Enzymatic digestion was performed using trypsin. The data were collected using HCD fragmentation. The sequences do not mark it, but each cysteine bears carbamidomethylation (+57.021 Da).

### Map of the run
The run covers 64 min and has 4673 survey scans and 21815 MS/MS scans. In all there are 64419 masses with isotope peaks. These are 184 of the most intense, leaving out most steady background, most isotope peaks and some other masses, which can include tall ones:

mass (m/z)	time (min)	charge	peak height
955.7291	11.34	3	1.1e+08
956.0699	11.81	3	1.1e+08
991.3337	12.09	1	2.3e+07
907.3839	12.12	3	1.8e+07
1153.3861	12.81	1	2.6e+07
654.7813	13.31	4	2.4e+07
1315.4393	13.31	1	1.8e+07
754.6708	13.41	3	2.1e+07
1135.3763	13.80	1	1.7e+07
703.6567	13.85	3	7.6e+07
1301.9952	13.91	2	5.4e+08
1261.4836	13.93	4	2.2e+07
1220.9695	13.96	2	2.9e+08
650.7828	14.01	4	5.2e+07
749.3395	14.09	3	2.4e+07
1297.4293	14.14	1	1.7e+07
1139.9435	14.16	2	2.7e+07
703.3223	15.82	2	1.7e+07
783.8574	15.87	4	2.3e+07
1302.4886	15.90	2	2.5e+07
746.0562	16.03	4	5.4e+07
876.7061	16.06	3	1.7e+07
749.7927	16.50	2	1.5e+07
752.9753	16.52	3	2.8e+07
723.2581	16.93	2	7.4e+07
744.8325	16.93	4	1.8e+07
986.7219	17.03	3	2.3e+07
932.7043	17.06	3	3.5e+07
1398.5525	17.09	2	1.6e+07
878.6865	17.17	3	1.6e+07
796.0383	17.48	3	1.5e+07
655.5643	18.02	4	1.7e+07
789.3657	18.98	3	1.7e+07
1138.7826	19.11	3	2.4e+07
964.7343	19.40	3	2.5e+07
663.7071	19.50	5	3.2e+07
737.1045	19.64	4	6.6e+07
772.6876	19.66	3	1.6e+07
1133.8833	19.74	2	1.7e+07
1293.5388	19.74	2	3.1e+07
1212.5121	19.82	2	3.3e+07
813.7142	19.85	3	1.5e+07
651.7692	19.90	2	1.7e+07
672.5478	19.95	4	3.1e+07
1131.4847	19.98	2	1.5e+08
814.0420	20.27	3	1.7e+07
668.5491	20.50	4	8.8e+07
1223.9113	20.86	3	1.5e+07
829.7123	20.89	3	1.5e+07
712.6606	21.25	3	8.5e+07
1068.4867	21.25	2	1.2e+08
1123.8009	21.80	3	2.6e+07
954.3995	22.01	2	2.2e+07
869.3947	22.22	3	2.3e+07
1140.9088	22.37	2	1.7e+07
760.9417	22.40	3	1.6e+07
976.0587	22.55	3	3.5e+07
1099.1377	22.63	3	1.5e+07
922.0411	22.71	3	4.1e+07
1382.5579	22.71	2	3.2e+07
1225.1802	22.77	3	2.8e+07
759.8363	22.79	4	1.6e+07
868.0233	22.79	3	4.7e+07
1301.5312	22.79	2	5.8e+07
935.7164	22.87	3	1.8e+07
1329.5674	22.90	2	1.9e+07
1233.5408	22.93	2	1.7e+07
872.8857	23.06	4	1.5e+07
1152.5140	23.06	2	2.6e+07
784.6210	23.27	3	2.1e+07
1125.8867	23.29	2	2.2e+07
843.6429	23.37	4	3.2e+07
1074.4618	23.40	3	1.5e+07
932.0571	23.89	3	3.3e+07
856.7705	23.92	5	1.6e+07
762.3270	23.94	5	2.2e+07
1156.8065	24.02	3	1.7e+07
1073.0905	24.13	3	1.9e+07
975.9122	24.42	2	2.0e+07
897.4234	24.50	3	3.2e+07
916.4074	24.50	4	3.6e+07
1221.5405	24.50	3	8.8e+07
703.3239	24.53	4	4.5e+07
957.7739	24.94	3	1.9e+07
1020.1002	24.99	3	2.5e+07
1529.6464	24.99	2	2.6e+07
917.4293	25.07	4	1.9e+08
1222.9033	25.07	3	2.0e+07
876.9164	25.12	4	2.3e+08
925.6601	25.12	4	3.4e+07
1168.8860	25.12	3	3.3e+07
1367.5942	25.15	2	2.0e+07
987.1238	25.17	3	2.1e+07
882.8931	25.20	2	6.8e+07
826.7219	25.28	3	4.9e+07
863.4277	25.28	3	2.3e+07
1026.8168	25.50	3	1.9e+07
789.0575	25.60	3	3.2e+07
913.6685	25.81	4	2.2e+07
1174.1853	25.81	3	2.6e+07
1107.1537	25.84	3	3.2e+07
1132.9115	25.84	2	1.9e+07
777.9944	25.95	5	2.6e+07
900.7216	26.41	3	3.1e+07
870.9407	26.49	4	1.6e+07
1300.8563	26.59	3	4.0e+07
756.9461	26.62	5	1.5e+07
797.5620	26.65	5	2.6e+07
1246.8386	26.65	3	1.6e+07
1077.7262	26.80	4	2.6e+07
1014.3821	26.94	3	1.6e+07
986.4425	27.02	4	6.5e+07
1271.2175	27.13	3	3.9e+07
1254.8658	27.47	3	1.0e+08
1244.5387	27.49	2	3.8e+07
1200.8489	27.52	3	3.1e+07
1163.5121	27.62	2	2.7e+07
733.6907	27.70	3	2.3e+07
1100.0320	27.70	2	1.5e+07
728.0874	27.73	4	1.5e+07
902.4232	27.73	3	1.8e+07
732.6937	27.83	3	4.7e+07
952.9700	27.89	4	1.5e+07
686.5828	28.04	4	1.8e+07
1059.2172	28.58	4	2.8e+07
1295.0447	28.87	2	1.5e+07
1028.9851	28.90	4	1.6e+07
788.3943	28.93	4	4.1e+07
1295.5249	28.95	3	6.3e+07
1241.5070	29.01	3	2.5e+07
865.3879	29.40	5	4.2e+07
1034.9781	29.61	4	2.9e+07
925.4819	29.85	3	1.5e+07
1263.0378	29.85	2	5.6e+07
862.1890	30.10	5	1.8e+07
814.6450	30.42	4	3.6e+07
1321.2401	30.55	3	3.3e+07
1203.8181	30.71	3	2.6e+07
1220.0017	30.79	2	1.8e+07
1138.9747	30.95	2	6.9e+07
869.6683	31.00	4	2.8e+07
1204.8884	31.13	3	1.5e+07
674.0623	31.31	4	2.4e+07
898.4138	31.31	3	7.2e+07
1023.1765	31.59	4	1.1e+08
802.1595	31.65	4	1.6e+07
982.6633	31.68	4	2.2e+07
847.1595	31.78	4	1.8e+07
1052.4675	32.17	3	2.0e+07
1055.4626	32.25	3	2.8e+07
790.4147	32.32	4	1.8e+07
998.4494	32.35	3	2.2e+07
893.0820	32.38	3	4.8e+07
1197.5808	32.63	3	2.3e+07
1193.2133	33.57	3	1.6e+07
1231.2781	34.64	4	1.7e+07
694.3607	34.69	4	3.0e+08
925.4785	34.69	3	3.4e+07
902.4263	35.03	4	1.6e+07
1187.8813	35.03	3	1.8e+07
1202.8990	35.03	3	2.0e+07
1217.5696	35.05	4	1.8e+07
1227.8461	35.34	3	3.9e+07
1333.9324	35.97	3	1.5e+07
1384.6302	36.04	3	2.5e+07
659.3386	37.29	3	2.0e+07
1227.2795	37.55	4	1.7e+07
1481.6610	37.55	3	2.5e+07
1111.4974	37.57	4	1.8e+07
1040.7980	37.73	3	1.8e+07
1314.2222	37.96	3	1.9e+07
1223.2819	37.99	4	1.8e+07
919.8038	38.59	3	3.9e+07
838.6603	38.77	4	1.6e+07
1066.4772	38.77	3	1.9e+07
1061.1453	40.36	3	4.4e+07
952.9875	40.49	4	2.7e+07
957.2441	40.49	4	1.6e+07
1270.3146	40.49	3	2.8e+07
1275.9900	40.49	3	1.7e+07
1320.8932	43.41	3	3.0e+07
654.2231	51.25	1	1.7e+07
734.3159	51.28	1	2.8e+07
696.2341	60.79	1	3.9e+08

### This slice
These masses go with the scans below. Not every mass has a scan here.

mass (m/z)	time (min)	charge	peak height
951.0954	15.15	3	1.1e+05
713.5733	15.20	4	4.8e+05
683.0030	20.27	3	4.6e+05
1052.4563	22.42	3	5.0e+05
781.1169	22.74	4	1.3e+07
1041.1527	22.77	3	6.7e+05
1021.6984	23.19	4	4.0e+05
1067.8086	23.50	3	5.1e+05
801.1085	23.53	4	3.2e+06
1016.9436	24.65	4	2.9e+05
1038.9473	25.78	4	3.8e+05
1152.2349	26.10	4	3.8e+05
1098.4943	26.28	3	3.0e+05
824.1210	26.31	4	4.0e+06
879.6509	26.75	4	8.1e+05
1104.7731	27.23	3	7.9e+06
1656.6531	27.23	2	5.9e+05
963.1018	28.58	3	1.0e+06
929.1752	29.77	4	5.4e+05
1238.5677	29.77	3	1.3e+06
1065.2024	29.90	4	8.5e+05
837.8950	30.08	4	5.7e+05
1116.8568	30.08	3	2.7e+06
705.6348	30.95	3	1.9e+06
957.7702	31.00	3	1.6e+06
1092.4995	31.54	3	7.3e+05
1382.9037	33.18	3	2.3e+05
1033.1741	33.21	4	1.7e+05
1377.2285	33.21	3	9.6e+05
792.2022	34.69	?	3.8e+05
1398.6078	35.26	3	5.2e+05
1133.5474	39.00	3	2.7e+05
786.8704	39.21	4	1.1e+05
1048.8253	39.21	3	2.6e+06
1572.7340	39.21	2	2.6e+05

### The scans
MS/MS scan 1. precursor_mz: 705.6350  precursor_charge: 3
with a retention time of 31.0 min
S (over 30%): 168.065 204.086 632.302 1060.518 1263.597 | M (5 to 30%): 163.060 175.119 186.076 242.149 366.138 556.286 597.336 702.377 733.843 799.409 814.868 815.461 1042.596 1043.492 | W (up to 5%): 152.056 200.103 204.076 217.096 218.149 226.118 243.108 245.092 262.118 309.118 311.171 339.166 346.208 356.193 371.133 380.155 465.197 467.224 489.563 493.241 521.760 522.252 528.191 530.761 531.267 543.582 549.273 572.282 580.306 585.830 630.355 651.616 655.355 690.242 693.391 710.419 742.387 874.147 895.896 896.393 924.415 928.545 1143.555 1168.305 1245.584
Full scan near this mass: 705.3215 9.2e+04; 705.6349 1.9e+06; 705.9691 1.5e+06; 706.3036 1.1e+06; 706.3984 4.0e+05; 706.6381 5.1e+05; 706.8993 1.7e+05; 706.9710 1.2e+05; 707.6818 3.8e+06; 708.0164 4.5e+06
Top hit: FNGSVSFFR carrying about 1054 Da of N-glycan of unsettled composition (confidence 0.90)
Fragment annotation:
175.119  y1 +R
556.286  y4 +SFF
655.355  y5 +V
742.387  y6 +S
799.409  y7 +G
262.118  b2 +FN
245.092  b2-NH3
168.065  oxonium HexNAc-2H2O
186.076  oxonium HexNAc-H2O
204.086  oxonium HexNAc
366.138  oxonium HexHexNAc
489.563  Y2^3
528.191  oxonium Hex2HexNAc
530.761  Y0^2
543.582  Y3^3
632.302  Y1^2
651.616  Y5^3
733.843  Y2^2
814.868  Y3^2
895.896  Y4^2
1060.518  Y0
1263.597  Y1
531.267  Y0^2 M+1
896.393  Y4^2 M+1

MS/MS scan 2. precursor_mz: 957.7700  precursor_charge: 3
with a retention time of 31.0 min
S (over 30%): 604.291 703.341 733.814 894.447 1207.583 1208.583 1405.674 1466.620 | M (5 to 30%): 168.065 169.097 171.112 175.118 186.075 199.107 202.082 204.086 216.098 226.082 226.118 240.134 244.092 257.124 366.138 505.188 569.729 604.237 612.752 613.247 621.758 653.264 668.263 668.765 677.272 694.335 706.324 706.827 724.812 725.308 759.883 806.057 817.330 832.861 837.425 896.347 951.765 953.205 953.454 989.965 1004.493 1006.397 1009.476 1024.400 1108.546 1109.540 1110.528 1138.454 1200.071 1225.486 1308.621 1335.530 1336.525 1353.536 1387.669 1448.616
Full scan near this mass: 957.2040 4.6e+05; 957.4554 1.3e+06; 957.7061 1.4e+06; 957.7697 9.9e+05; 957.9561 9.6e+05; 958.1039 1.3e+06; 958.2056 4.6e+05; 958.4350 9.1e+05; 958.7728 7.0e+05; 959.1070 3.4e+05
Top hit: ENNSAHNEQNSQIPTPTDGPSFTVMR (confidence 0.99)
Fragment annotation:
175.118  y1 +R
837.425  y7
894.447  y8 +G
1009.476  y9 +D
1110.528  y10 +T
1207.583  y11 +P
604.291  y11^2
1308.621  y12 +T
1405.674  y13 +P
703.341  y13^2
759.883  y14^2 +I
244.092  b2 +EN
653.264  b6
896.347  b8 +NE
1024.400  b9 +Q
1138.454  b10 +N
569.729  b10^2
1225.486  b11 +S
613.247  b11^2
1353.536  b12 +Q
677.272  b12^2
1466.620  b13 +I
733.814  b13^2
832.861  b15^2 +PT
1387.669  y13-H2O
694.335  y13-H2O^2
226.082  b2-H2O
1006.397  b9-H2O
604.237  b11-H2O^2
1335.530  b12-H2O
668.263  b12-H2O^2
668.765  b12-NH3^2
1448.616  b13-H2O
724.812  b13-H2O^2
725.308  b13-NH3^2
216.098  a2
951.765  p-H2O^3
171.112  int. PT-CO
199.107  int. PT
202.082  int. NS
1208.583  y11 M+1
1336.525  b12-H2O M+1

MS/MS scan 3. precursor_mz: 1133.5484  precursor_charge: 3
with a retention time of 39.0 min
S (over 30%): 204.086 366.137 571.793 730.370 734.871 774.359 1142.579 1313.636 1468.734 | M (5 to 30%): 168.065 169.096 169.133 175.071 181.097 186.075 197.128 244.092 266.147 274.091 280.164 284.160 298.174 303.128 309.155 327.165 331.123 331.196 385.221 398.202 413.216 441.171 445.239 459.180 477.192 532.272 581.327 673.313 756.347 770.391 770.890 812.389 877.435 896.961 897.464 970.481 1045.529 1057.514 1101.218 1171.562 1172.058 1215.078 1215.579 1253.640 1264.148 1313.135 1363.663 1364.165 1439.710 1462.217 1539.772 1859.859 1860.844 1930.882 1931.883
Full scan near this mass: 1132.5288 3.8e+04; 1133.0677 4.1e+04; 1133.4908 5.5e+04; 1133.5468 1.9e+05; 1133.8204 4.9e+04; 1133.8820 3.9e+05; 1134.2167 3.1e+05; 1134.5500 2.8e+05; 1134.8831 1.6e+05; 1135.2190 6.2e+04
Top hit: SSSSQPVTPVSPVWS[Phospho]PGVAPTQPPAFPTSNPSK (confidence 0.98)
Fragment annotation:
331.196  y3 +PSK
445.239  y4 +N
532.272  y5 +S
730.370  y7 +PT
877.435  y8 +F
1045.529  y10 +PA
1142.579  y11 +P
571.793  y11^2
1468.734  y14 +PTQ
734.871  y14^2
1539.772  y15 +A
770.391  y15^2
896.961  y18^2 +PGV
1171.562  y22^2
1215.078  y23^2 +S
1313.135  y25^2 +PV
1363.663  y26^2 +T
175.071  b2 +SS
477.192  b5 +SSQ
673.313  b7 +PV
774.359  b8 +T
970.481  b10 +PV
1057.514  b11 +S
1253.640  b13 +PV
1439.710  b14 +W
1859.859  b18
1930.882  b19 +A
1264.148  y25-H3PO4^2
244.092  b3-H2O
331.123  b4-H2O
459.180  b5-H2O
756.347  b8-H2O
169.096  int. AP
169.133  int. PV-CO
197.128  int. PV
266.147  int. PPA
280.164  int. PVT-H2O
284.160  int. PVS
298.174  int. PVT
303.128  int. SSQ
309.155  int. PTQ-H2O
327.165  int. PTQ
398.202  int. APTQ
413.216  int. PPAF
581.327  int. PVTPVS
770.890  y15^2 M+1
897.464  y18^2 M+1
1172.058  y22^2 M+1
1215.579  y23^2 M+1
1313.636  y25^2 M+1
1364.165  y26^2 M+1
1931.883  b19 M+1

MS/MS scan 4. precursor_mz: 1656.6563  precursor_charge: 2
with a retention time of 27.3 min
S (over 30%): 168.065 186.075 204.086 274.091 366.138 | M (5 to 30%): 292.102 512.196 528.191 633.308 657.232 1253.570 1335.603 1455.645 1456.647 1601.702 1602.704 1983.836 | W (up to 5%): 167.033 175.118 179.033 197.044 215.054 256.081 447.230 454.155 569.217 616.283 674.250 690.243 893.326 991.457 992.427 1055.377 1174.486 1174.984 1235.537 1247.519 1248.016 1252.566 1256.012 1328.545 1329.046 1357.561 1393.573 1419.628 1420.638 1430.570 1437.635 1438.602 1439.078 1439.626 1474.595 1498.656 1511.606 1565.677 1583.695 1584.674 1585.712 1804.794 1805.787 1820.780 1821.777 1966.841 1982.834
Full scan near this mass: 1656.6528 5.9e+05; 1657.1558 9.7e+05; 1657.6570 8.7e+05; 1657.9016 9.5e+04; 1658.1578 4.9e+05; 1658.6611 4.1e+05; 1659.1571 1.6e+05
Top hit: N[Glycan:HexNAc4Hex5Fuc1NeuAc1]FTAADWGQSR (confidence 0.90)
Fragment annotation:
175.118  y1 +R
447.230  y4 +GQS
633.308  y5 +W
991.457  y9
616.283  y5-NH3
168.065  oxonium HexNAc-2H2O
186.075  oxonium HexNAc-H2O
204.086  oxonium HexNAc
274.091  oxonium NeuAc-H2O
292.102  oxonium NeuAc
366.138  oxonium HexHexNAc
512.196  oxonium HexHexNAcFuc
528.191  oxonium Hex2HexNAc
657.232  oxonium HexHexNAcNeuAc
1252.566  Y0
1455.645  Y1
1601.702  Y1+Fuc
1804.794  Y2+Fuc
1820.780  Y3
1982.834  Y4
1253.570  Y0 M+1
1456.647  Y1 M+1
1602.704  Y1+Fuc M+1
1805.787  Y2+Fuc M+1
1821.777  Y3 M+1
1983.836  Y4 M+1

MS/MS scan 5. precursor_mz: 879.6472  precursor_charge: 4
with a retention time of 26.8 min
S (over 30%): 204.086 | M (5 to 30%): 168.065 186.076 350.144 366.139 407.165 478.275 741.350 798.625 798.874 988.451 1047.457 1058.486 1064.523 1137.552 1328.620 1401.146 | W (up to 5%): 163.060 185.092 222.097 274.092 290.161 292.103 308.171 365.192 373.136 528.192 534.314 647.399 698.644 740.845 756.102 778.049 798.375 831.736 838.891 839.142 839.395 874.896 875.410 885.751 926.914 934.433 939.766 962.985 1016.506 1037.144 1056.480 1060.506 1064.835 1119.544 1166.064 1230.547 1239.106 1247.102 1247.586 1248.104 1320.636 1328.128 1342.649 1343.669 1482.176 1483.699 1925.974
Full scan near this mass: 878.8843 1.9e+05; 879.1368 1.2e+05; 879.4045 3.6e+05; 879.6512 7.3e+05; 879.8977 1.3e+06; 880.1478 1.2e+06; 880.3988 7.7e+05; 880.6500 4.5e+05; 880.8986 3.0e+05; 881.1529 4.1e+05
Top hit: LQNNISYQMADIHHLK carrying about 1591 Da of N-glycan of unsettled composition (confidence 0.90)
Fragment annotation:
534.314  y4
647.399  y5 +I
1342.649  y11
168.065  oxonium HexNAc-2H2O
186.076  oxonium HexNAc-H2O
204.086  oxonium HexNAc
366.139  oxonium HexHexNAc
528.192  oxonium Hex2HexNAc
831.736  Y3^3
885.751  Y4^3
939.766  Y5^3
962.985  Y0^2
1064.523  Y1^2
1137.552  Y1+Fuc^2
1166.064  Y2^2
1239.106  Y2+Fuc^2
1247.102  Y3^2
1328.128  Y4^2
1328.620  Y4^2 M+1

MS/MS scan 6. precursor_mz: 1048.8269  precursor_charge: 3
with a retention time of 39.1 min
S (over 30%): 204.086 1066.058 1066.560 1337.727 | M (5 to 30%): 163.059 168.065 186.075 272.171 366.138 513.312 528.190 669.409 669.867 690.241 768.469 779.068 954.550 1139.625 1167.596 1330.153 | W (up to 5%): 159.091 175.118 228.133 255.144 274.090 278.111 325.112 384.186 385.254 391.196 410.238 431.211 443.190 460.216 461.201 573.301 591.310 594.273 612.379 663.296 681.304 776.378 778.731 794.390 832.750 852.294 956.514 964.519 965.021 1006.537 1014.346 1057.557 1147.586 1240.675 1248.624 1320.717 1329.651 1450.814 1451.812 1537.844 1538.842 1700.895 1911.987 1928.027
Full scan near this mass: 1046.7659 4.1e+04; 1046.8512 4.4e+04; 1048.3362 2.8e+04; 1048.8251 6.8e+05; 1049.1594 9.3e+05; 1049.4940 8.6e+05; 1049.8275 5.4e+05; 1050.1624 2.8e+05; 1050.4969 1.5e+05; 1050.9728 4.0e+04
Top hit: LN[Glycan:HexNAc2Hex5]YSLPTGQWVGVQLPR (confidence 0.90)
Fragment annotation:
175.118  y1 +R
272.171  y2 +P
385.254  y3 +L
513.312  y4 +Q
612.379  y5 +V
768.469  y7 +VG
954.550  y8 +W
1139.625  y10 +GQ
1240.675  y11 +T
1337.727  y12 +P
1450.814  y13 +L
1537.844  y14 +S
1700.895  y15 +Y
228.133  b2 +LN
391.196  b3 +Y
591.310  b5 +SL
255.144  y2-NH3
460.216  b4-H2O
461.201  b4-NH3
573.301  b5-H2O
168.065  oxonium HexNAc-2H2O
186.075  oxonium HexNAc-H2O
204.086  oxonium HexNAc
366.138  oxonium HexHexNAc
528.190  oxonium Hex2HexNAc
778.731  Y2^3
832.750  Y3^3
964.519  Y0^2
1066.058  Y1^2
1167.596  Y2^2
1248.624  Y3^2
1329.651  Y4^2
1928.027  Y0
278.111  int. NY
384.186  int. PTGQ
159.091  W immonium
779.068  Y2^3 M+1
965.021  Y0^2 M+1
1066.560  Y1^2 M+1
1330.153  Y4^2 M+1
1451.812  y13 M+1
1538.842  y14 M+1

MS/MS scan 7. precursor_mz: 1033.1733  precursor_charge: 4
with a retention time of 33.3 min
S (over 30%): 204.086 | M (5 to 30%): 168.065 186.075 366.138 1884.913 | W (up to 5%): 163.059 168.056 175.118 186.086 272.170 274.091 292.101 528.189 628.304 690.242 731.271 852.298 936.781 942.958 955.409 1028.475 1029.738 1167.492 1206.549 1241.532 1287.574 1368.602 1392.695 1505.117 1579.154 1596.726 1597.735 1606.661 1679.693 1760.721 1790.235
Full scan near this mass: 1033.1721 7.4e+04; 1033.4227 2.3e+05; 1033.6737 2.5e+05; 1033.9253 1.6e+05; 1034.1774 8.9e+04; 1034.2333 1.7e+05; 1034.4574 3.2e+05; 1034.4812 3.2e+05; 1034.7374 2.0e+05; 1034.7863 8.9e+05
Top hit: NATYGYVLDDPDPDDGFNYK, glycosylated (about 1851 Da of glycan, composition uncertain) (confidence 0.90)
Fragment annotation:
628.304  y5
955.409  y8 +PDD
1167.492  y10 +PD
186.086  b2 +NA
168.065  oxonium HexNAc-2H2O
186.075  oxonium HexNAc-H2O
204.086  oxonium HexNAc
366.138  oxonium HexHexNAc
528.189  oxonium Hex2HexNAc
1241.532  Y1^2
1505.117  Y4^2

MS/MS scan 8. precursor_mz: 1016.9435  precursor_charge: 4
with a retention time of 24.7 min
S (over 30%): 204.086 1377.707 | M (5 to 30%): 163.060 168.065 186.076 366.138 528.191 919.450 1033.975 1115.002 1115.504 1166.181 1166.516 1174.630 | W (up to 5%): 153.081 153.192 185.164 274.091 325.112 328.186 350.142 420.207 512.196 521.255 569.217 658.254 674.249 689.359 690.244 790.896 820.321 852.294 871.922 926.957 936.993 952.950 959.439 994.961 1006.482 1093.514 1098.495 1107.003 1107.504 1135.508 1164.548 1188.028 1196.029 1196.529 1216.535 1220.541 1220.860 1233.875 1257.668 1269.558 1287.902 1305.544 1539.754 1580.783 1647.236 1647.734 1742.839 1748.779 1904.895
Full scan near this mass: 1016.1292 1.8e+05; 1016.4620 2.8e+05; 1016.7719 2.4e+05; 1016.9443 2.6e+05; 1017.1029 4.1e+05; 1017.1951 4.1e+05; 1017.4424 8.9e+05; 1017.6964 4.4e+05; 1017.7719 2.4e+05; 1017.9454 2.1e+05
Top hit: no reliable match

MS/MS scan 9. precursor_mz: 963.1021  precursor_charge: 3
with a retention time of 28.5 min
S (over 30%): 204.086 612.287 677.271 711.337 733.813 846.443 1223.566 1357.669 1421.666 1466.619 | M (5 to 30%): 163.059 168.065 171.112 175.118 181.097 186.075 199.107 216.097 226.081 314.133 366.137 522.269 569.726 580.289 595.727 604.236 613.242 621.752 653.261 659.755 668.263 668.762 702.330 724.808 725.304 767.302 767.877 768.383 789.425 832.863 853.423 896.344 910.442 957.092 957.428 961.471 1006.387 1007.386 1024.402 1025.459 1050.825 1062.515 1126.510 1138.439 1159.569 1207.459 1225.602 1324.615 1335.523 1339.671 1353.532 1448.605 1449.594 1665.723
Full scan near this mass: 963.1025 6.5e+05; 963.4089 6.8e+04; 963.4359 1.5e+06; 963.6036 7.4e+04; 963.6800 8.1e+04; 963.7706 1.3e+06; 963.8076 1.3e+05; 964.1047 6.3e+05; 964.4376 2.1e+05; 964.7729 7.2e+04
Against scan 2, the neutral mass is about 16.00 Da heavier. The peaks in common include scan 2's b10^2, b11^2, b12, b12^2, b13, b13^2, b15^2 and y1. Moved by the same mass: that scan's y7 to 853.423, y8 to 910.442, y9 to 1025.459, y10 to 1126.510, y11 to 1223.566.
Top hit: ENNSAHNEQNSQIPTPTDGPSFTVM[Oxidation]R (confidence 0.99)
Fragment annotation:
175.118  y1 +R
522.269  y4 +TVM[Oxidation]
853.423  y7 +PSF
910.442  y8 +G
1025.459  y9 +D
1126.510  y10 +T
1223.566  y11 +P
612.287  y11^2
1324.615  y12 +T
1421.666  y13 +P
711.337  y13^2
767.877  y14^2 +I
653.261  b6
767.302  b7 +N
896.344  b8 +E
1024.402  b9 +Q
1138.439  b10 +N
569.726  b10^2
613.242  b11^2 +S
1353.532  b12 +Q
677.271  b12^2
1466.619  b13 +I
733.813  b13^2
832.863  b15^2 +PT
789.425  y7-CH4SO
846.443  y8-CH4SO
961.471  y9-CH4SO
1062.515  y10-CH4SO
1159.569  y11-CH4SO
580.289  y11-CH4SO^2
1357.669  y13-CH4SO
702.330  y13-H2O^2
226.081  b2-H2O
1006.387  b9-H2O
1207.459  b11-H2O
604.236  b11-H2O^2
1335.523  b12-H2O
668.263  b12-H2O^2
668.762  b12-NH3^2
1448.605  b13-H2O
1449.594  b13-NH3
724.808  b13-H2O^2
725.304  b13-NH3^2
216.097  a2
957.092  p-H2O^3
957.428  p-NH3^3
171.112  int. PT-CO
181.097  int. PT-H2O
199.107  int. PT
314.133  int. PTD
768.383  y14^2 M+1
1007.386  b9-H2O M+1

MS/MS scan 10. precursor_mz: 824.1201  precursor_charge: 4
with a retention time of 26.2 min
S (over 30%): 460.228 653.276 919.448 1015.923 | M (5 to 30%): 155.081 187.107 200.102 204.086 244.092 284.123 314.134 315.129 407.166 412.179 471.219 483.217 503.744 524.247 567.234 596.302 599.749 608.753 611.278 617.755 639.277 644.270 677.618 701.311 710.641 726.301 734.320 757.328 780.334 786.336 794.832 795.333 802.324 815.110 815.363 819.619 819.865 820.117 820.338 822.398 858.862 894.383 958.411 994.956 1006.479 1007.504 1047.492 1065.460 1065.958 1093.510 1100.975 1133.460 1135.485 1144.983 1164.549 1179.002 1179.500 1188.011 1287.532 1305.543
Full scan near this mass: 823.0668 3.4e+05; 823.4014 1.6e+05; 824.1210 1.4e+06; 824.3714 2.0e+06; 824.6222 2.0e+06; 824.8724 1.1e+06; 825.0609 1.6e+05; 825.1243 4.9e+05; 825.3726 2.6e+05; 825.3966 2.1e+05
Top hit: EFHHGPDPTDTAPGEQAQDVASSPPESSFQK (confidence 0.99)
Fragment annotation:
596.302  y5
822.398  y7 +PE
919.448  y8 +P
460.228  y8^2
1006.479  y9 +S
503.744  y9^2
1093.510  y10 +S
1164.549  y11 +A
994.956  y19^2
820.338  b7
1133.460  b10 +PTD
567.234  b10^2
617.755  b11^2 +T
1305.543  b12 +A
653.276  b12^2
794.832  b15^2 +PGE
858.862  b16^2 +Q
894.383  b17^2 +A
958.411  b18^2 +Q
639.277  b18^3
1015.923  b19^2 +D
677.618  b19^3
1065.460  b20^2 +V
710.641  b20^3
1100.975  b21^2 +A
734.320  b21^3
1188.011  b23^2 +SS
802.324  b7-H2O
608.753  b11-H2O^2
1287.532  b12-H2O
644.270  b12-H2O^2
1135.485  b22-H2O^2
1179.002  b23-H2O^2
1179.500  b23-NH3^2
819.619  p-H2O^4
819.865  p-NH3^4
155.081  int. GP
200.102  int. QA
244.092  int. QD
284.123  int. PGE
314.134  int. DPT
315.129  int. GEQ
407.166  int. HGPD
412.179  int. PGEQ
483.217  int. PGEQA
611.278  int. PGEQAQ
795.333  b15^2 M+1
820.117  p-NH3^4 M+1
1065.958  b20^2 M+1

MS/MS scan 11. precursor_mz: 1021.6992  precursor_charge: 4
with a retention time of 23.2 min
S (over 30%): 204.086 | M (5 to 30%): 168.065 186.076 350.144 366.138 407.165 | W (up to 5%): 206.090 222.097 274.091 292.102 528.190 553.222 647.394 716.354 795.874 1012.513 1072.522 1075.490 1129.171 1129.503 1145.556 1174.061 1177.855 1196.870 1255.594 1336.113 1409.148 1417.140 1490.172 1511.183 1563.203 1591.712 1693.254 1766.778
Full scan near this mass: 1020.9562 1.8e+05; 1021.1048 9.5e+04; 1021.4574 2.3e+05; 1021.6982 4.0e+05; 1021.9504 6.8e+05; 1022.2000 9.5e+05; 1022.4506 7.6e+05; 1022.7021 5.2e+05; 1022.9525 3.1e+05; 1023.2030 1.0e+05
Top hit: unassigned

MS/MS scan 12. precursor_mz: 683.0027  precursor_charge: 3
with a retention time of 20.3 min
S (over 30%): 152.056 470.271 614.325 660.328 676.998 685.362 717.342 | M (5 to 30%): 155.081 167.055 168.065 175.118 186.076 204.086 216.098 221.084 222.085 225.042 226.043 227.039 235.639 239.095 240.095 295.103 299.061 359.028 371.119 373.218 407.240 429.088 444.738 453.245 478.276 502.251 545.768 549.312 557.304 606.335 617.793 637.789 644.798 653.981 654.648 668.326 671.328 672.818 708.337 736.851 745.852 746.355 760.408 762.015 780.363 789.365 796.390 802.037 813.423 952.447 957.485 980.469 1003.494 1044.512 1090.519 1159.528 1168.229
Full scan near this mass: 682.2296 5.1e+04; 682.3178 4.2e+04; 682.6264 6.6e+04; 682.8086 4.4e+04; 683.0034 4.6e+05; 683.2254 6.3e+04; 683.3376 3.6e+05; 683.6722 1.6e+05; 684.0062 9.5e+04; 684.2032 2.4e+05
Top hit: GLVHAAGPGQDSGSQAGSPPTR (confidence 0.99)
Fragment annotation:
175.118  y1 +R
373.218  y3 +PT
470.271  y4 +P
235.639  y4^2
557.304  y5 +S
614.325  y6 +G
685.362  y7 +A
813.423  y8 +Q
1044.512  y11 +SGS
1159.528  y12 +D
407.240  b4
478.276  b5 +A
549.312  b6 +A
606.335  b7 +G
760.408  b9 +PG
444.738  b10^2 +Q
1003.494  b11 +D
502.251  b11^2
1090.519  b12 +S
545.768  b12^2
617.793  b14^2 +GS
717.342  b16^2 +QA
745.852  b17^2 +G
789.365  b18^2 +S
453.245  y4-NH3
796.390  y8-NH3
708.337  b16-H2O^2
736.851  b17-H2O^2
780.363  b18-H2O^2
676.998  p-H2O^3
155.081  int. GP
216.098  int. SQ
746.355  b17^2 M+1

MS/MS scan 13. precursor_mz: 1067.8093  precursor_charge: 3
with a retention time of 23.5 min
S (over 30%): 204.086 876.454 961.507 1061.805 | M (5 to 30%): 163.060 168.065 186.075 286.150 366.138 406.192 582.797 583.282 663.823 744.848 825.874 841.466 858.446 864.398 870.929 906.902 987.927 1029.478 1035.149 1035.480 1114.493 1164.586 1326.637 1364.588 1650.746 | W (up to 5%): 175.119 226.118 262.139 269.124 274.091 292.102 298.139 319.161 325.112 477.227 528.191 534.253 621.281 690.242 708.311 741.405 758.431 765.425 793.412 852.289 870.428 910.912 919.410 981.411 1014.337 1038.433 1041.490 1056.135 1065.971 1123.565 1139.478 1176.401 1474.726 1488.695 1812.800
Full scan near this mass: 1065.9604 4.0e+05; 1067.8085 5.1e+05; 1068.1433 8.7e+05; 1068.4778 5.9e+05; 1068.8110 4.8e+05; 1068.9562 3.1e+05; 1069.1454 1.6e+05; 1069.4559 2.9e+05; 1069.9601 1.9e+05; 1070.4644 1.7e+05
Top hit: ERPAEPLT[Phospho]PPPSYGHQPQTGSGESSGASGDK (confidence 0.98)
Fragment annotation:
262.139  y2 +DK
319.161  y3 +G
406.192  y4 +S
477.227  y5 +A
534.253  y6 +G
621.281  y7 +S
708.311  y8 +S
981.411  y11 +SGE
1038.433  y12 +G
1139.478  y13 +T
1364.588  y15 +PQ
1065.971  y22^2
1114.493  y23^2 +P
286.150  b2 +ER
583.282  b5 +PAE
793.412  b7 +PL
919.410  b16^2
269.124  b2-NH3
876.454  b8-H3PO4
1474.726  b14-H3PO4
870.428  b16-H3PO4^2
910.912  b16-NH3^2
765.425  a7
1035.149  p-H3PO4^3
1061.805  p-H2O^3
298.139  int. PAE
870.929  b16-H3PO4^2 M+1
1035.480  p-H3PO4^3 M+1

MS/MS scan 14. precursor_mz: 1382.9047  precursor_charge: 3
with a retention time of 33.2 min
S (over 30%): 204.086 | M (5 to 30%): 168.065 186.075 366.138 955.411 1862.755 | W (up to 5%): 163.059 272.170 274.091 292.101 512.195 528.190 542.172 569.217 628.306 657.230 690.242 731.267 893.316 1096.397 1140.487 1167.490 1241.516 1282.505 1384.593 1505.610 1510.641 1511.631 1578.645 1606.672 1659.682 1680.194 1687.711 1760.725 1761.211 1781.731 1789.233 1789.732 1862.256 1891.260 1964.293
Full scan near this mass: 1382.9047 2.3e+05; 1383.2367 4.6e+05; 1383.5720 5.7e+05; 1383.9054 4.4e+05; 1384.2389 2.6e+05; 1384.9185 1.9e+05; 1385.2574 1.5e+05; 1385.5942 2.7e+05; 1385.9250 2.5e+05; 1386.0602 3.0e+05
Top hit: not identified

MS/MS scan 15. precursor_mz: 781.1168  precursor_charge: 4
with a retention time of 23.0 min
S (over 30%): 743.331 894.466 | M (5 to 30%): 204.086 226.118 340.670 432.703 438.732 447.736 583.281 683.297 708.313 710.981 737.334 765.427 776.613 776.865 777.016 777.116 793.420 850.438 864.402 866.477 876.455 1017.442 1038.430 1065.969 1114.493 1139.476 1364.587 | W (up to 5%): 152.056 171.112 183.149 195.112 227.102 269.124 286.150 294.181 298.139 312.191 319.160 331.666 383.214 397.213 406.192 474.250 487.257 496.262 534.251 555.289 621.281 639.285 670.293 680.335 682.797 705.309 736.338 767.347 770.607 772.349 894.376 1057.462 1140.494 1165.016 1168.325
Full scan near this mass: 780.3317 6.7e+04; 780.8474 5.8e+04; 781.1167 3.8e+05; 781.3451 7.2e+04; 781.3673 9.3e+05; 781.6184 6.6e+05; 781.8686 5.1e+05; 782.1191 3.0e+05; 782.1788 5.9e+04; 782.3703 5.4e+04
Compared with scan 13, this peptide measures about 79.97 Da lighter. The peaks in common include that scan's y6, y7, y8, y12, y13, y15, y22^2 and y23^2.
Top hit: ERPAEPLTPPPSYGHQPQTGSGESSGASGDK (confidence 0.99)
Fragment annotation:
319.160  y3 +GDK
406.192  y4 +S
534.251  y6 +GA
621.281  y7 +S
708.313  y8 +S
894.376  y10 +GE
1038.430  y12 +GS
1139.476  y13 +T
1364.587  y15 +PQ
682.797  y15^2
1017.442  y21^2
1065.969  y22^2 +P
710.981  y22^3
1114.493  y23^2 +P
743.331  y23^3
1165.016  y24^2 +T
777.016  y24^3
286.150  b2 +ER
583.281  b5 +PAE
680.335  b6 +P
340.670  b6^2
793.420  b7 +L
397.213  b7^2
894.466  b8 +T
447.736  b8^2
496.262  b9^2 +P
1057.462  y22-NH3^2
269.124  b2-NH3
331.666  b6-H2O^2
876.455  b8-H2O
438.732  b8-H2O^2
487.257  b9-H2O^2
555.289  a5
765.427  a7
776.613  p-H2O^4
776.865  p-NH3^4
195.112  int. PP
226.118  int. QP
227.102  int. EP
294.181  int. PLT-H2O
298.139  int. PAE
312.191  int. PLT
639.285  int. PPSYGH
670.293  int. PSYGHQ
777.116  p-NH3^4 M+1

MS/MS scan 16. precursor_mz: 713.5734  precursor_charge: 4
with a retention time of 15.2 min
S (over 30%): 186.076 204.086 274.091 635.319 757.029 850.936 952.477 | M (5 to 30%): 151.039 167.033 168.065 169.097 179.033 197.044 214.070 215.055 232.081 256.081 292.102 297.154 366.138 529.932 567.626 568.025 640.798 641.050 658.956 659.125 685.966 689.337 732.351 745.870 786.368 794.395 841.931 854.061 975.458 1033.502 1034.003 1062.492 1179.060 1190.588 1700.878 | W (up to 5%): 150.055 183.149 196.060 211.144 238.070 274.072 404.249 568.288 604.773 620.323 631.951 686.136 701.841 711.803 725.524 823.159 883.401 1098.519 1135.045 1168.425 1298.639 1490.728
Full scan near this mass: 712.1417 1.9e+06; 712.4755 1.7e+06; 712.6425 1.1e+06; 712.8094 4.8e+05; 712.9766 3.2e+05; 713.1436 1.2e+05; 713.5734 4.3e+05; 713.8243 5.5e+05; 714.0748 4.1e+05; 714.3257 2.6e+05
Top hit: IPAQTKSPEETDKEK, carrying O-linked sugar of composition HexNAc2Hex1NeuAc2 (+1150.402 Da) at an undetermined site (confidence 0.90)
Fragment annotation:
404.249  y3 +KEK
620.323  y5 +TD
975.458  y8 +PEE
1062.492  y9 +S
1190.588  y10 +K
1490.728  y13 +AQT
745.870  y13^2
794.395  y14^2 +P
529.932  y14^3
211.144  b2 +IP
701.841  y12-NH3^2
640.798  b12-NH3^2
183.149  a2
168.065  oxonium HexNAc-2H2O
186.076  oxonium HexNAc-H2O
204.086  oxonium HexNAc
274.091  oxonium NeuAc-H2O
292.102  oxonium NeuAc
366.138  oxonium HexHexNAc
567.626  Y0^3
635.319  Y1^3
850.936  Y0^2
952.477  Y1^2
1700.878  Y0
169.097  int. PA
297.154  int. PAQ

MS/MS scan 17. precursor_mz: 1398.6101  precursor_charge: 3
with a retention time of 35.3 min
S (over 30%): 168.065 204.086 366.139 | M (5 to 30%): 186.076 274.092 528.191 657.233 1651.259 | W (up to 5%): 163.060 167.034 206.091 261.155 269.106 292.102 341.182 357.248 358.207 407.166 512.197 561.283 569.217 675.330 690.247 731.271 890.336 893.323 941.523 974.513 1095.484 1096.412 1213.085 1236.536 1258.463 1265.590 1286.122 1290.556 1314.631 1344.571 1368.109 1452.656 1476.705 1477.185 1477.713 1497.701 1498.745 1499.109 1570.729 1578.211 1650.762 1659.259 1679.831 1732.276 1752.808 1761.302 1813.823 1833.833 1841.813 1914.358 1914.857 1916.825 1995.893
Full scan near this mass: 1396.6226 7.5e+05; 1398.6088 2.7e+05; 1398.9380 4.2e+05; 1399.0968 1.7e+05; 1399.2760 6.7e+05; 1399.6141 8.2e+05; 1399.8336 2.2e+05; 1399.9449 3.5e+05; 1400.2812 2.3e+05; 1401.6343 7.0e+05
Top hit: VMYTTQGGGEAWGISVLNPNK with an N-glycan of about 1972 Da, composition not settled (confidence 0.90)
Fragment annotation:
261.155  y2 +NK
358.207  y3 +P
941.523  y9
1498.745  y15
1095.484  b11
341.182  y3-NH3
168.065  oxonium HexNAc-2H2O
186.076  oxonium HexNAc-H2O
204.086  oxonium HexNAc
366.139  oxonium HexHexNAc
512.197  oxonium HexHexNAcFuc
528.191  oxonium Hex2HexNAc
1213.085  Y1^2
1286.122  Y1+Fuc^2
1314.631  Y2^2
1476.705  Y4^2

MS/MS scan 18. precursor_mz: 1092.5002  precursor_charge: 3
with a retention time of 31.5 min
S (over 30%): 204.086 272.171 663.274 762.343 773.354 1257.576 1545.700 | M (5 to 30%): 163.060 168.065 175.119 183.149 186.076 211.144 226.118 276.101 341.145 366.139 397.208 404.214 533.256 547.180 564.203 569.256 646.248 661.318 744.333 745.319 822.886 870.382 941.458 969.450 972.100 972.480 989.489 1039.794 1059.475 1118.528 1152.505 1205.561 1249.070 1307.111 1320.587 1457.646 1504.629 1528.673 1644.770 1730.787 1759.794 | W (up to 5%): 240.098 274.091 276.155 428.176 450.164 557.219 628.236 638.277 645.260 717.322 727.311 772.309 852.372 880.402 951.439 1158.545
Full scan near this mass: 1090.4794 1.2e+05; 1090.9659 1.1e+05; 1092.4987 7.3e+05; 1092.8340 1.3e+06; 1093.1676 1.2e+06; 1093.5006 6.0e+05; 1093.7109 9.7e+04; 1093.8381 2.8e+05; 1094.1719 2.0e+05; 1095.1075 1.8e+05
Top hit: SSM[Oxidation]QNVVPIGEGDSVDVPQDSESQLQEQEK (confidence 0.99)
Fragment annotation:
276.155  y2 +EK
404.214  y3 +Q
533.256  y4 +E
661.318  y5 +Q
989.489  y8 +SQL
1118.528  y9 +E
1205.561  y10 +S
1320.587  y11 +D
1545.700  y13 +PQ
773.354  y13^2
1644.770  y14 +V
822.886  y14^2
1759.794  y15 +D
880.402  y15^2
1059.475  y19^2
1152.505  y21^2 +GE
1257.576  y23^2 +PI
1307.111  y24^2 +V
450.164  b4
564.203  b5 +N
663.274  b6 +V
762.343  b7 +V
972.480  b9 +PI
1158.545  b11 +GE
1730.787  b17
1528.673  y13-NH3
1249.070  y23-NH3^2
547.180  b5-NH3
645.260  b6-H2O
646.248  b6-NH3
744.333  b7-H2O
745.319  b7-NH3
183.149  int. PI-CO
211.144  int. PI
226.118  int. PQ
276.101  int. M[Oxidation]Q
341.145  int. PQD
397.208  int. PIGE
428.176  int. PQDS
557.219  int. PQDSE
569.256  int. PIGEGD

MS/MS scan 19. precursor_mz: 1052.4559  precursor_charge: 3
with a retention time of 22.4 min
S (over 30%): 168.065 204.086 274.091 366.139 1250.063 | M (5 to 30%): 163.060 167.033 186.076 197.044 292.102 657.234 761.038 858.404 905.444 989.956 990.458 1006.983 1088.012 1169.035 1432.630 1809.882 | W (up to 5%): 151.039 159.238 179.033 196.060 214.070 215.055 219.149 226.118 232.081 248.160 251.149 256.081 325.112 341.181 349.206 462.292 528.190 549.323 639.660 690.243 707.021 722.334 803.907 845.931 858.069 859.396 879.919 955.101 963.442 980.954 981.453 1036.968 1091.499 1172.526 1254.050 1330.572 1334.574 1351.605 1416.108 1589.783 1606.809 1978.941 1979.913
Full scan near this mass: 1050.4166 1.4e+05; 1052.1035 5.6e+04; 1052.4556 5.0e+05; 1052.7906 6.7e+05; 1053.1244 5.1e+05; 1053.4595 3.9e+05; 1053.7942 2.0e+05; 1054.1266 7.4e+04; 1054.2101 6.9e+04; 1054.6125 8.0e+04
Top hit: FVEGSHN[Glycan:HexNAc3Hex4NeuAc1]STVSLTTK (confidence 0.90)
Fragment annotation:
248.160  y2 +TK
349.206  y3 +T
462.292  y4 +L
549.323  y5 +S
722.334  b14-NH3^2
219.149  a2
168.065  oxonium HexNAc-2H2O
186.076  oxonium HexNAc-H2O
204.086  oxonium HexNAc
274.091  oxonium NeuAc-H2O
292.102  oxonium NeuAc
366.139  oxonium HexHexNAc
528.190  oxonium Hex2HexNAc
657.234  oxonium HexHexNAcNeuAc
803.907  Y0^2
905.444  Y1^2
1006.983  Y2^2
1088.012  Y3^2
1169.035  Y4^2
1250.063  Y5^2
1606.809  Y0
1809.882  Y1

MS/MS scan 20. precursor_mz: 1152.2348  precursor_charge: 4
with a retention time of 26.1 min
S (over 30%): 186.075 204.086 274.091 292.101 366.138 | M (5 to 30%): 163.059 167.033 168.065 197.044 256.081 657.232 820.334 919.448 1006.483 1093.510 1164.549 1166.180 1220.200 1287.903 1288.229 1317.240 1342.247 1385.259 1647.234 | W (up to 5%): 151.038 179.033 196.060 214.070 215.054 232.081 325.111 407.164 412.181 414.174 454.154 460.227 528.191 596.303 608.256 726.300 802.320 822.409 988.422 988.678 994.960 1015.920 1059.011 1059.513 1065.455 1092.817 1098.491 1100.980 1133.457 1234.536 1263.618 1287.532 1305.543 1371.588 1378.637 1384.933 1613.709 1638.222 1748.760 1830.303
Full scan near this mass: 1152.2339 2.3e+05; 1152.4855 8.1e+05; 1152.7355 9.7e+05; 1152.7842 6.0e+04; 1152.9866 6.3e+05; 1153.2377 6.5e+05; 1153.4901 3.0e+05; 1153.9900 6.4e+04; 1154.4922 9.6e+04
Top hit: EFHHGPDPTDTAPGEQAQDVASSPPESSFQK + O-linked sugar of composition HexNAc2Hex2NeuAc2 (+1312.455 Da) (site open) (confidence 0.90)
Fragment annotation:
596.303  y5
822.409  y7 +PE
919.448  y8 +P
460.227  y8^2
1006.483  y9 +S
1093.510  y10 +S
1164.549  y11 +A
1263.618  y12 +V
1378.637  y13 +D
994.960  y19^2
414.174  b3 +EFH
608.256  b5 +HG
820.334  b7 +PD
1133.457  b10 +PTD
412.181  b11^3 +T
1305.543  b12 +A
1015.920  b19^2
1065.455  b20^2 +V
1100.980  b21^2 +A
802.320  b7-H2O
1287.532  b12-H2O
168.065  oxonium HexNAc-2H2O
186.075  oxonium HexNAc-H2O
204.086  oxonium HexNAc
274.091  oxonium NeuAc-H2O
292.101  oxonium NeuAc
366.138  oxonium HexHexNAc
528.191  oxonium Hex2HexNAc
657.232  oxonium HexHexNAcNeuAc
1098.491  Y0^3
1166.180  Y1^3
1647.234  Y0^2
1748.760  Y1^2
407.164  int. HGPD

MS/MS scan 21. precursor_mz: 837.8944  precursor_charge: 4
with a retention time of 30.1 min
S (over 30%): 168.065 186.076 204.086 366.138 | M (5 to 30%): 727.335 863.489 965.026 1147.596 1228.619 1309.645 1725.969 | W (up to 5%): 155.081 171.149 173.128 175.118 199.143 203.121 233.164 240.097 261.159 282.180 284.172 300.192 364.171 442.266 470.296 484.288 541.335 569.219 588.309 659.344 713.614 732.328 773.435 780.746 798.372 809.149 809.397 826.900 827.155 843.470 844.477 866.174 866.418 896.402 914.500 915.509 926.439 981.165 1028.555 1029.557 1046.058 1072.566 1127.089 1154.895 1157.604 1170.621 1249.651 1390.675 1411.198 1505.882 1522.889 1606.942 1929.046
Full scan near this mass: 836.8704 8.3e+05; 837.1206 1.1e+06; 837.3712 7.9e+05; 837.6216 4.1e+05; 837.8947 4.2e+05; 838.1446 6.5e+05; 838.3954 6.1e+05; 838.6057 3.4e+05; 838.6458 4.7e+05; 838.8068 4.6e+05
Top hit: VVTVAALGTN[Glycan:HexNAc5Hex5]ISIHK (confidence 0.90)
Fragment annotation:
284.172  y2 +HK
484.288  y4 +SI
199.143  b2 +VV
300.192  b3 +T
470.296  b5 +VA
541.335  b6 +A
282.180  b3-H2O
171.149  a2
168.065  oxonium HexNAc-2H2O
186.076  oxonium HexNAc-H2O
204.086  oxonium HexNAc
366.138  oxonium HexHexNAc
863.489  Y1^2
965.026  Y2^2
1046.058  Y3^2
1127.089  Y4^2
1522.889  Y0
1725.969  Y1
1929.046  Y2

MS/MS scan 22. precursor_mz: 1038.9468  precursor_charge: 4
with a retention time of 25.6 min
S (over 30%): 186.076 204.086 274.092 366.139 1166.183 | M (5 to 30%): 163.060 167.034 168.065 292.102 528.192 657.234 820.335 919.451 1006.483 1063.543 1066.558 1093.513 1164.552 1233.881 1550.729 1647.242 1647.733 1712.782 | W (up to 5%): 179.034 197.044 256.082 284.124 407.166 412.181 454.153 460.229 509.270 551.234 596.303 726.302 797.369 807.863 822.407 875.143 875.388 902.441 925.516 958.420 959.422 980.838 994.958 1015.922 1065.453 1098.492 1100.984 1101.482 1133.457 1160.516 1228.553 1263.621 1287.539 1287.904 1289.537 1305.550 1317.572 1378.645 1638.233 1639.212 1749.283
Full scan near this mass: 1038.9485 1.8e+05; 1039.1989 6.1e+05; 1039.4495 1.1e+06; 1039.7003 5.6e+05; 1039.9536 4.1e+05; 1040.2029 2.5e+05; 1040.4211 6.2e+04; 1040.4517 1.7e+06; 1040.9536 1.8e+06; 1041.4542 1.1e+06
Top hit: EFHHGPDPTDTAPGEQAQDVASSPPESSFQK and O-linked sugar of composition HexNAc2Hex1NeuAc1 (+859.307 Da), position not fixed by the fragments (confidence 0.90)
Fragment annotation:
509.270  y4
596.303  y5 +S
822.407  y7 +PE
919.451  y8 +P
460.229  y8^2
1006.483  y9 +S
1093.513  y10 +S
1164.552  y11 +A
1263.621  y12 +V
1378.645  y13 +D
994.958  y19^2
551.234  b4
820.335  b7 +GPD
1133.457  b10 +PTD
412.181  b11^3 +T
1305.550  b12 +A
958.420  b18^2
1015.922  b19^2 +D
1065.453  b20^2 +V
1100.984  b21^2 +A
1228.553  y24-H2O^2
1287.539  b12-H2O
168.065  oxonium HexNAc-2H2O
186.076  oxonium HexNAc-H2O
204.086  oxonium HexNAc
274.092  oxonium NeuAc-H2O
292.102  oxonium NeuAc
366.139  oxonium HexHexNAc
657.234  oxonium HexHexNAcNeuAc
1098.492  Y0^3
1166.183  Y1^3
1647.242  Y0^2
284.124  int. PGE
407.166  int. HGPD
1101.482  b21^2 M+1
1647.733  Y0^2 M+1

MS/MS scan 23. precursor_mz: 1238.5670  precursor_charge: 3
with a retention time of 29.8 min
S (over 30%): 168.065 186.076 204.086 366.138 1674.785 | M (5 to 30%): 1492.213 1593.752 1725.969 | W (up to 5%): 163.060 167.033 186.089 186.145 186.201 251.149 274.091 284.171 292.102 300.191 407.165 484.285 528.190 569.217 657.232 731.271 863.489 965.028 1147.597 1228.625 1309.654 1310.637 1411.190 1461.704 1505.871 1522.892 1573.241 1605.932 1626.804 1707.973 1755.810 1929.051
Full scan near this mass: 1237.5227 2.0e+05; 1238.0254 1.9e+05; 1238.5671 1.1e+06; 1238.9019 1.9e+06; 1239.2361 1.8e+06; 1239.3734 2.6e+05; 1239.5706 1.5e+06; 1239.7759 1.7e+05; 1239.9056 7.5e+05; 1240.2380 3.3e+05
Top hit: VVTVAALGTNISIHK, glycosylated (about 2191 Da of glycan, composition uncertain) (confidence 0.90)
Fragment annotation:
284.171  y2 +HK
484.285  y4 +SI
300.191  b3 +VVT
168.065  oxonium HexNAc-2H2O
186.076  oxonium HexNAc-H2O
204.086  oxonium HexNAc
366.138  oxonium HexHexNAc
528.190  oxonium Hex2HexNAc
863.489  Y1^2
965.028  Y2^2
1522.892  Y0
1725.969  Y1
1929.051  Y2
251.149  int. IH

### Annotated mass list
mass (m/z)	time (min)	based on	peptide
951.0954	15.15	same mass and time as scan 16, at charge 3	IPAQTKSPEETDKEK, carrying O-linked sugar of composition HexNAc2Hex1NeuAc2 (+1150.402 Da) at an undetermined site
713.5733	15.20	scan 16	IPAQTKSPEETDKEK + O-linked sugar of composition HexNAc2Hex1NeuAc2 (+1150.402 Da) (site open)
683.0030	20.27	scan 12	GLVHAAGPGQDSGSQAGSPPTR
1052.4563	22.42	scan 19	FVEGSHN[Glycan:HexNAc3Hex4NeuAc1]STVSLTTK
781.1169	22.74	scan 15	ERPAEPLTPPPSYGHQPQTGSGESSGASGDK
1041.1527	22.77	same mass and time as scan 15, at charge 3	ERPAEPLTPPPSYGHQPQTGSGESSGASGDK
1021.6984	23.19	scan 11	unlabelled
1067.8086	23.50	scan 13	ERPAEPLT[Phospho]PPPSYGHQPQTGSGESSGASGDK
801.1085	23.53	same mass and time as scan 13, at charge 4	ERPAEPLT[Phospho]PPPSYGHQPQTGSGESSGASGDK
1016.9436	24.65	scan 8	unlabelled
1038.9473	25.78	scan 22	EFHHGPDPTDTAPGEQAQDVASSPPESSFQK and O-linked sugar of composition HexNAc2Hex1NeuAc1 (+859.307 Da), position not fixed by the fragments
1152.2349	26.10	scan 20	EFHHGPDPTDTAPGEQAQDVASSPPESSFQK, carrying O-linked sugar of composition HexNAc2Hex2NeuAc2 (+1312.455 Da) at an undetermined site
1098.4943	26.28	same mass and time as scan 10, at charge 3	EFHHGPDPTDTAPGEQAQDVASSPPESSFQK
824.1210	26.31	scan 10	EFHHGPDPTDTAPGEQAQDVASSPPESSFQK
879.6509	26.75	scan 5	LQNNISYQMADIHHLK, glycosylated (about 1591 Da of glycan, composition uncertain)
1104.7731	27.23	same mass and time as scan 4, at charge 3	N[Glycan:HexNAc4Hex5Fuc1NeuAc1]FTAADWGQSR
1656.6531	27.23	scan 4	N[Glycan:HexNAc4Hex5Fuc1NeuAc1]FTAADWGQSR
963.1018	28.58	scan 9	ENNSAHNEQNSQIPTPTDGPSFTVM[Oxidation]R
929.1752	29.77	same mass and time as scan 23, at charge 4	VVTVAALGTNISIHK, glycosylated (about 2191 Da of glycan, composition uncertain)
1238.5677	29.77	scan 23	VVTVAALGTNISIHK with an N-glycan of about 2191 Da, composition not settled
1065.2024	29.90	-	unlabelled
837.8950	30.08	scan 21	VVTVAALGTN[Glycan:HexNAc5Hex5]ISIHK
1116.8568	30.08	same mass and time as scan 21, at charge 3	VVTVAALGTN[Glycan:HexNAc5Hex5]ISIHK
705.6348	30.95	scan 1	FNGSVSFFR carrying about 1054 Da of N-glycan of unsettled composition
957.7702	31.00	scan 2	ENNSAHNEQNSQIPTPTDGPSFTVMR
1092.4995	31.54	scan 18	SSM[Oxidation]QNVVPIGEGDSVDVPQDSESQLQEQEK
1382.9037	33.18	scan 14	unlabelled
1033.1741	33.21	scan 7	NATYGYVLDDPDPDDGFNYK with an N-glycan of about 1851 Da, composition not settled
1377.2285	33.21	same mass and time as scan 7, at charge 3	NATYGYVLDDPDPDDGFNYK plus an N-glycan near 1851 Da; its composition is open
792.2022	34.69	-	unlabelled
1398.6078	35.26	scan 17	VMYTTQGGGEAWGISVLNPNK with an N-glycan of about 1972 Da, composition not settled
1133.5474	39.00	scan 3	SSSSQPVTPVSPVWS[Phospho]PGVAPTQPPAFPTSNPSK
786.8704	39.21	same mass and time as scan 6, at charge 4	LN[Glycan:HexNAc2Hex5]YSLPTGQWVGVQLPR
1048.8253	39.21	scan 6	LN[Glycan:HexNAc2Hex5]YSLPTGQWVGVQLPR
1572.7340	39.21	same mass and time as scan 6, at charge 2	LN[Glycan:HexNAc2Hex5]YSLPTGQWVGVQLPR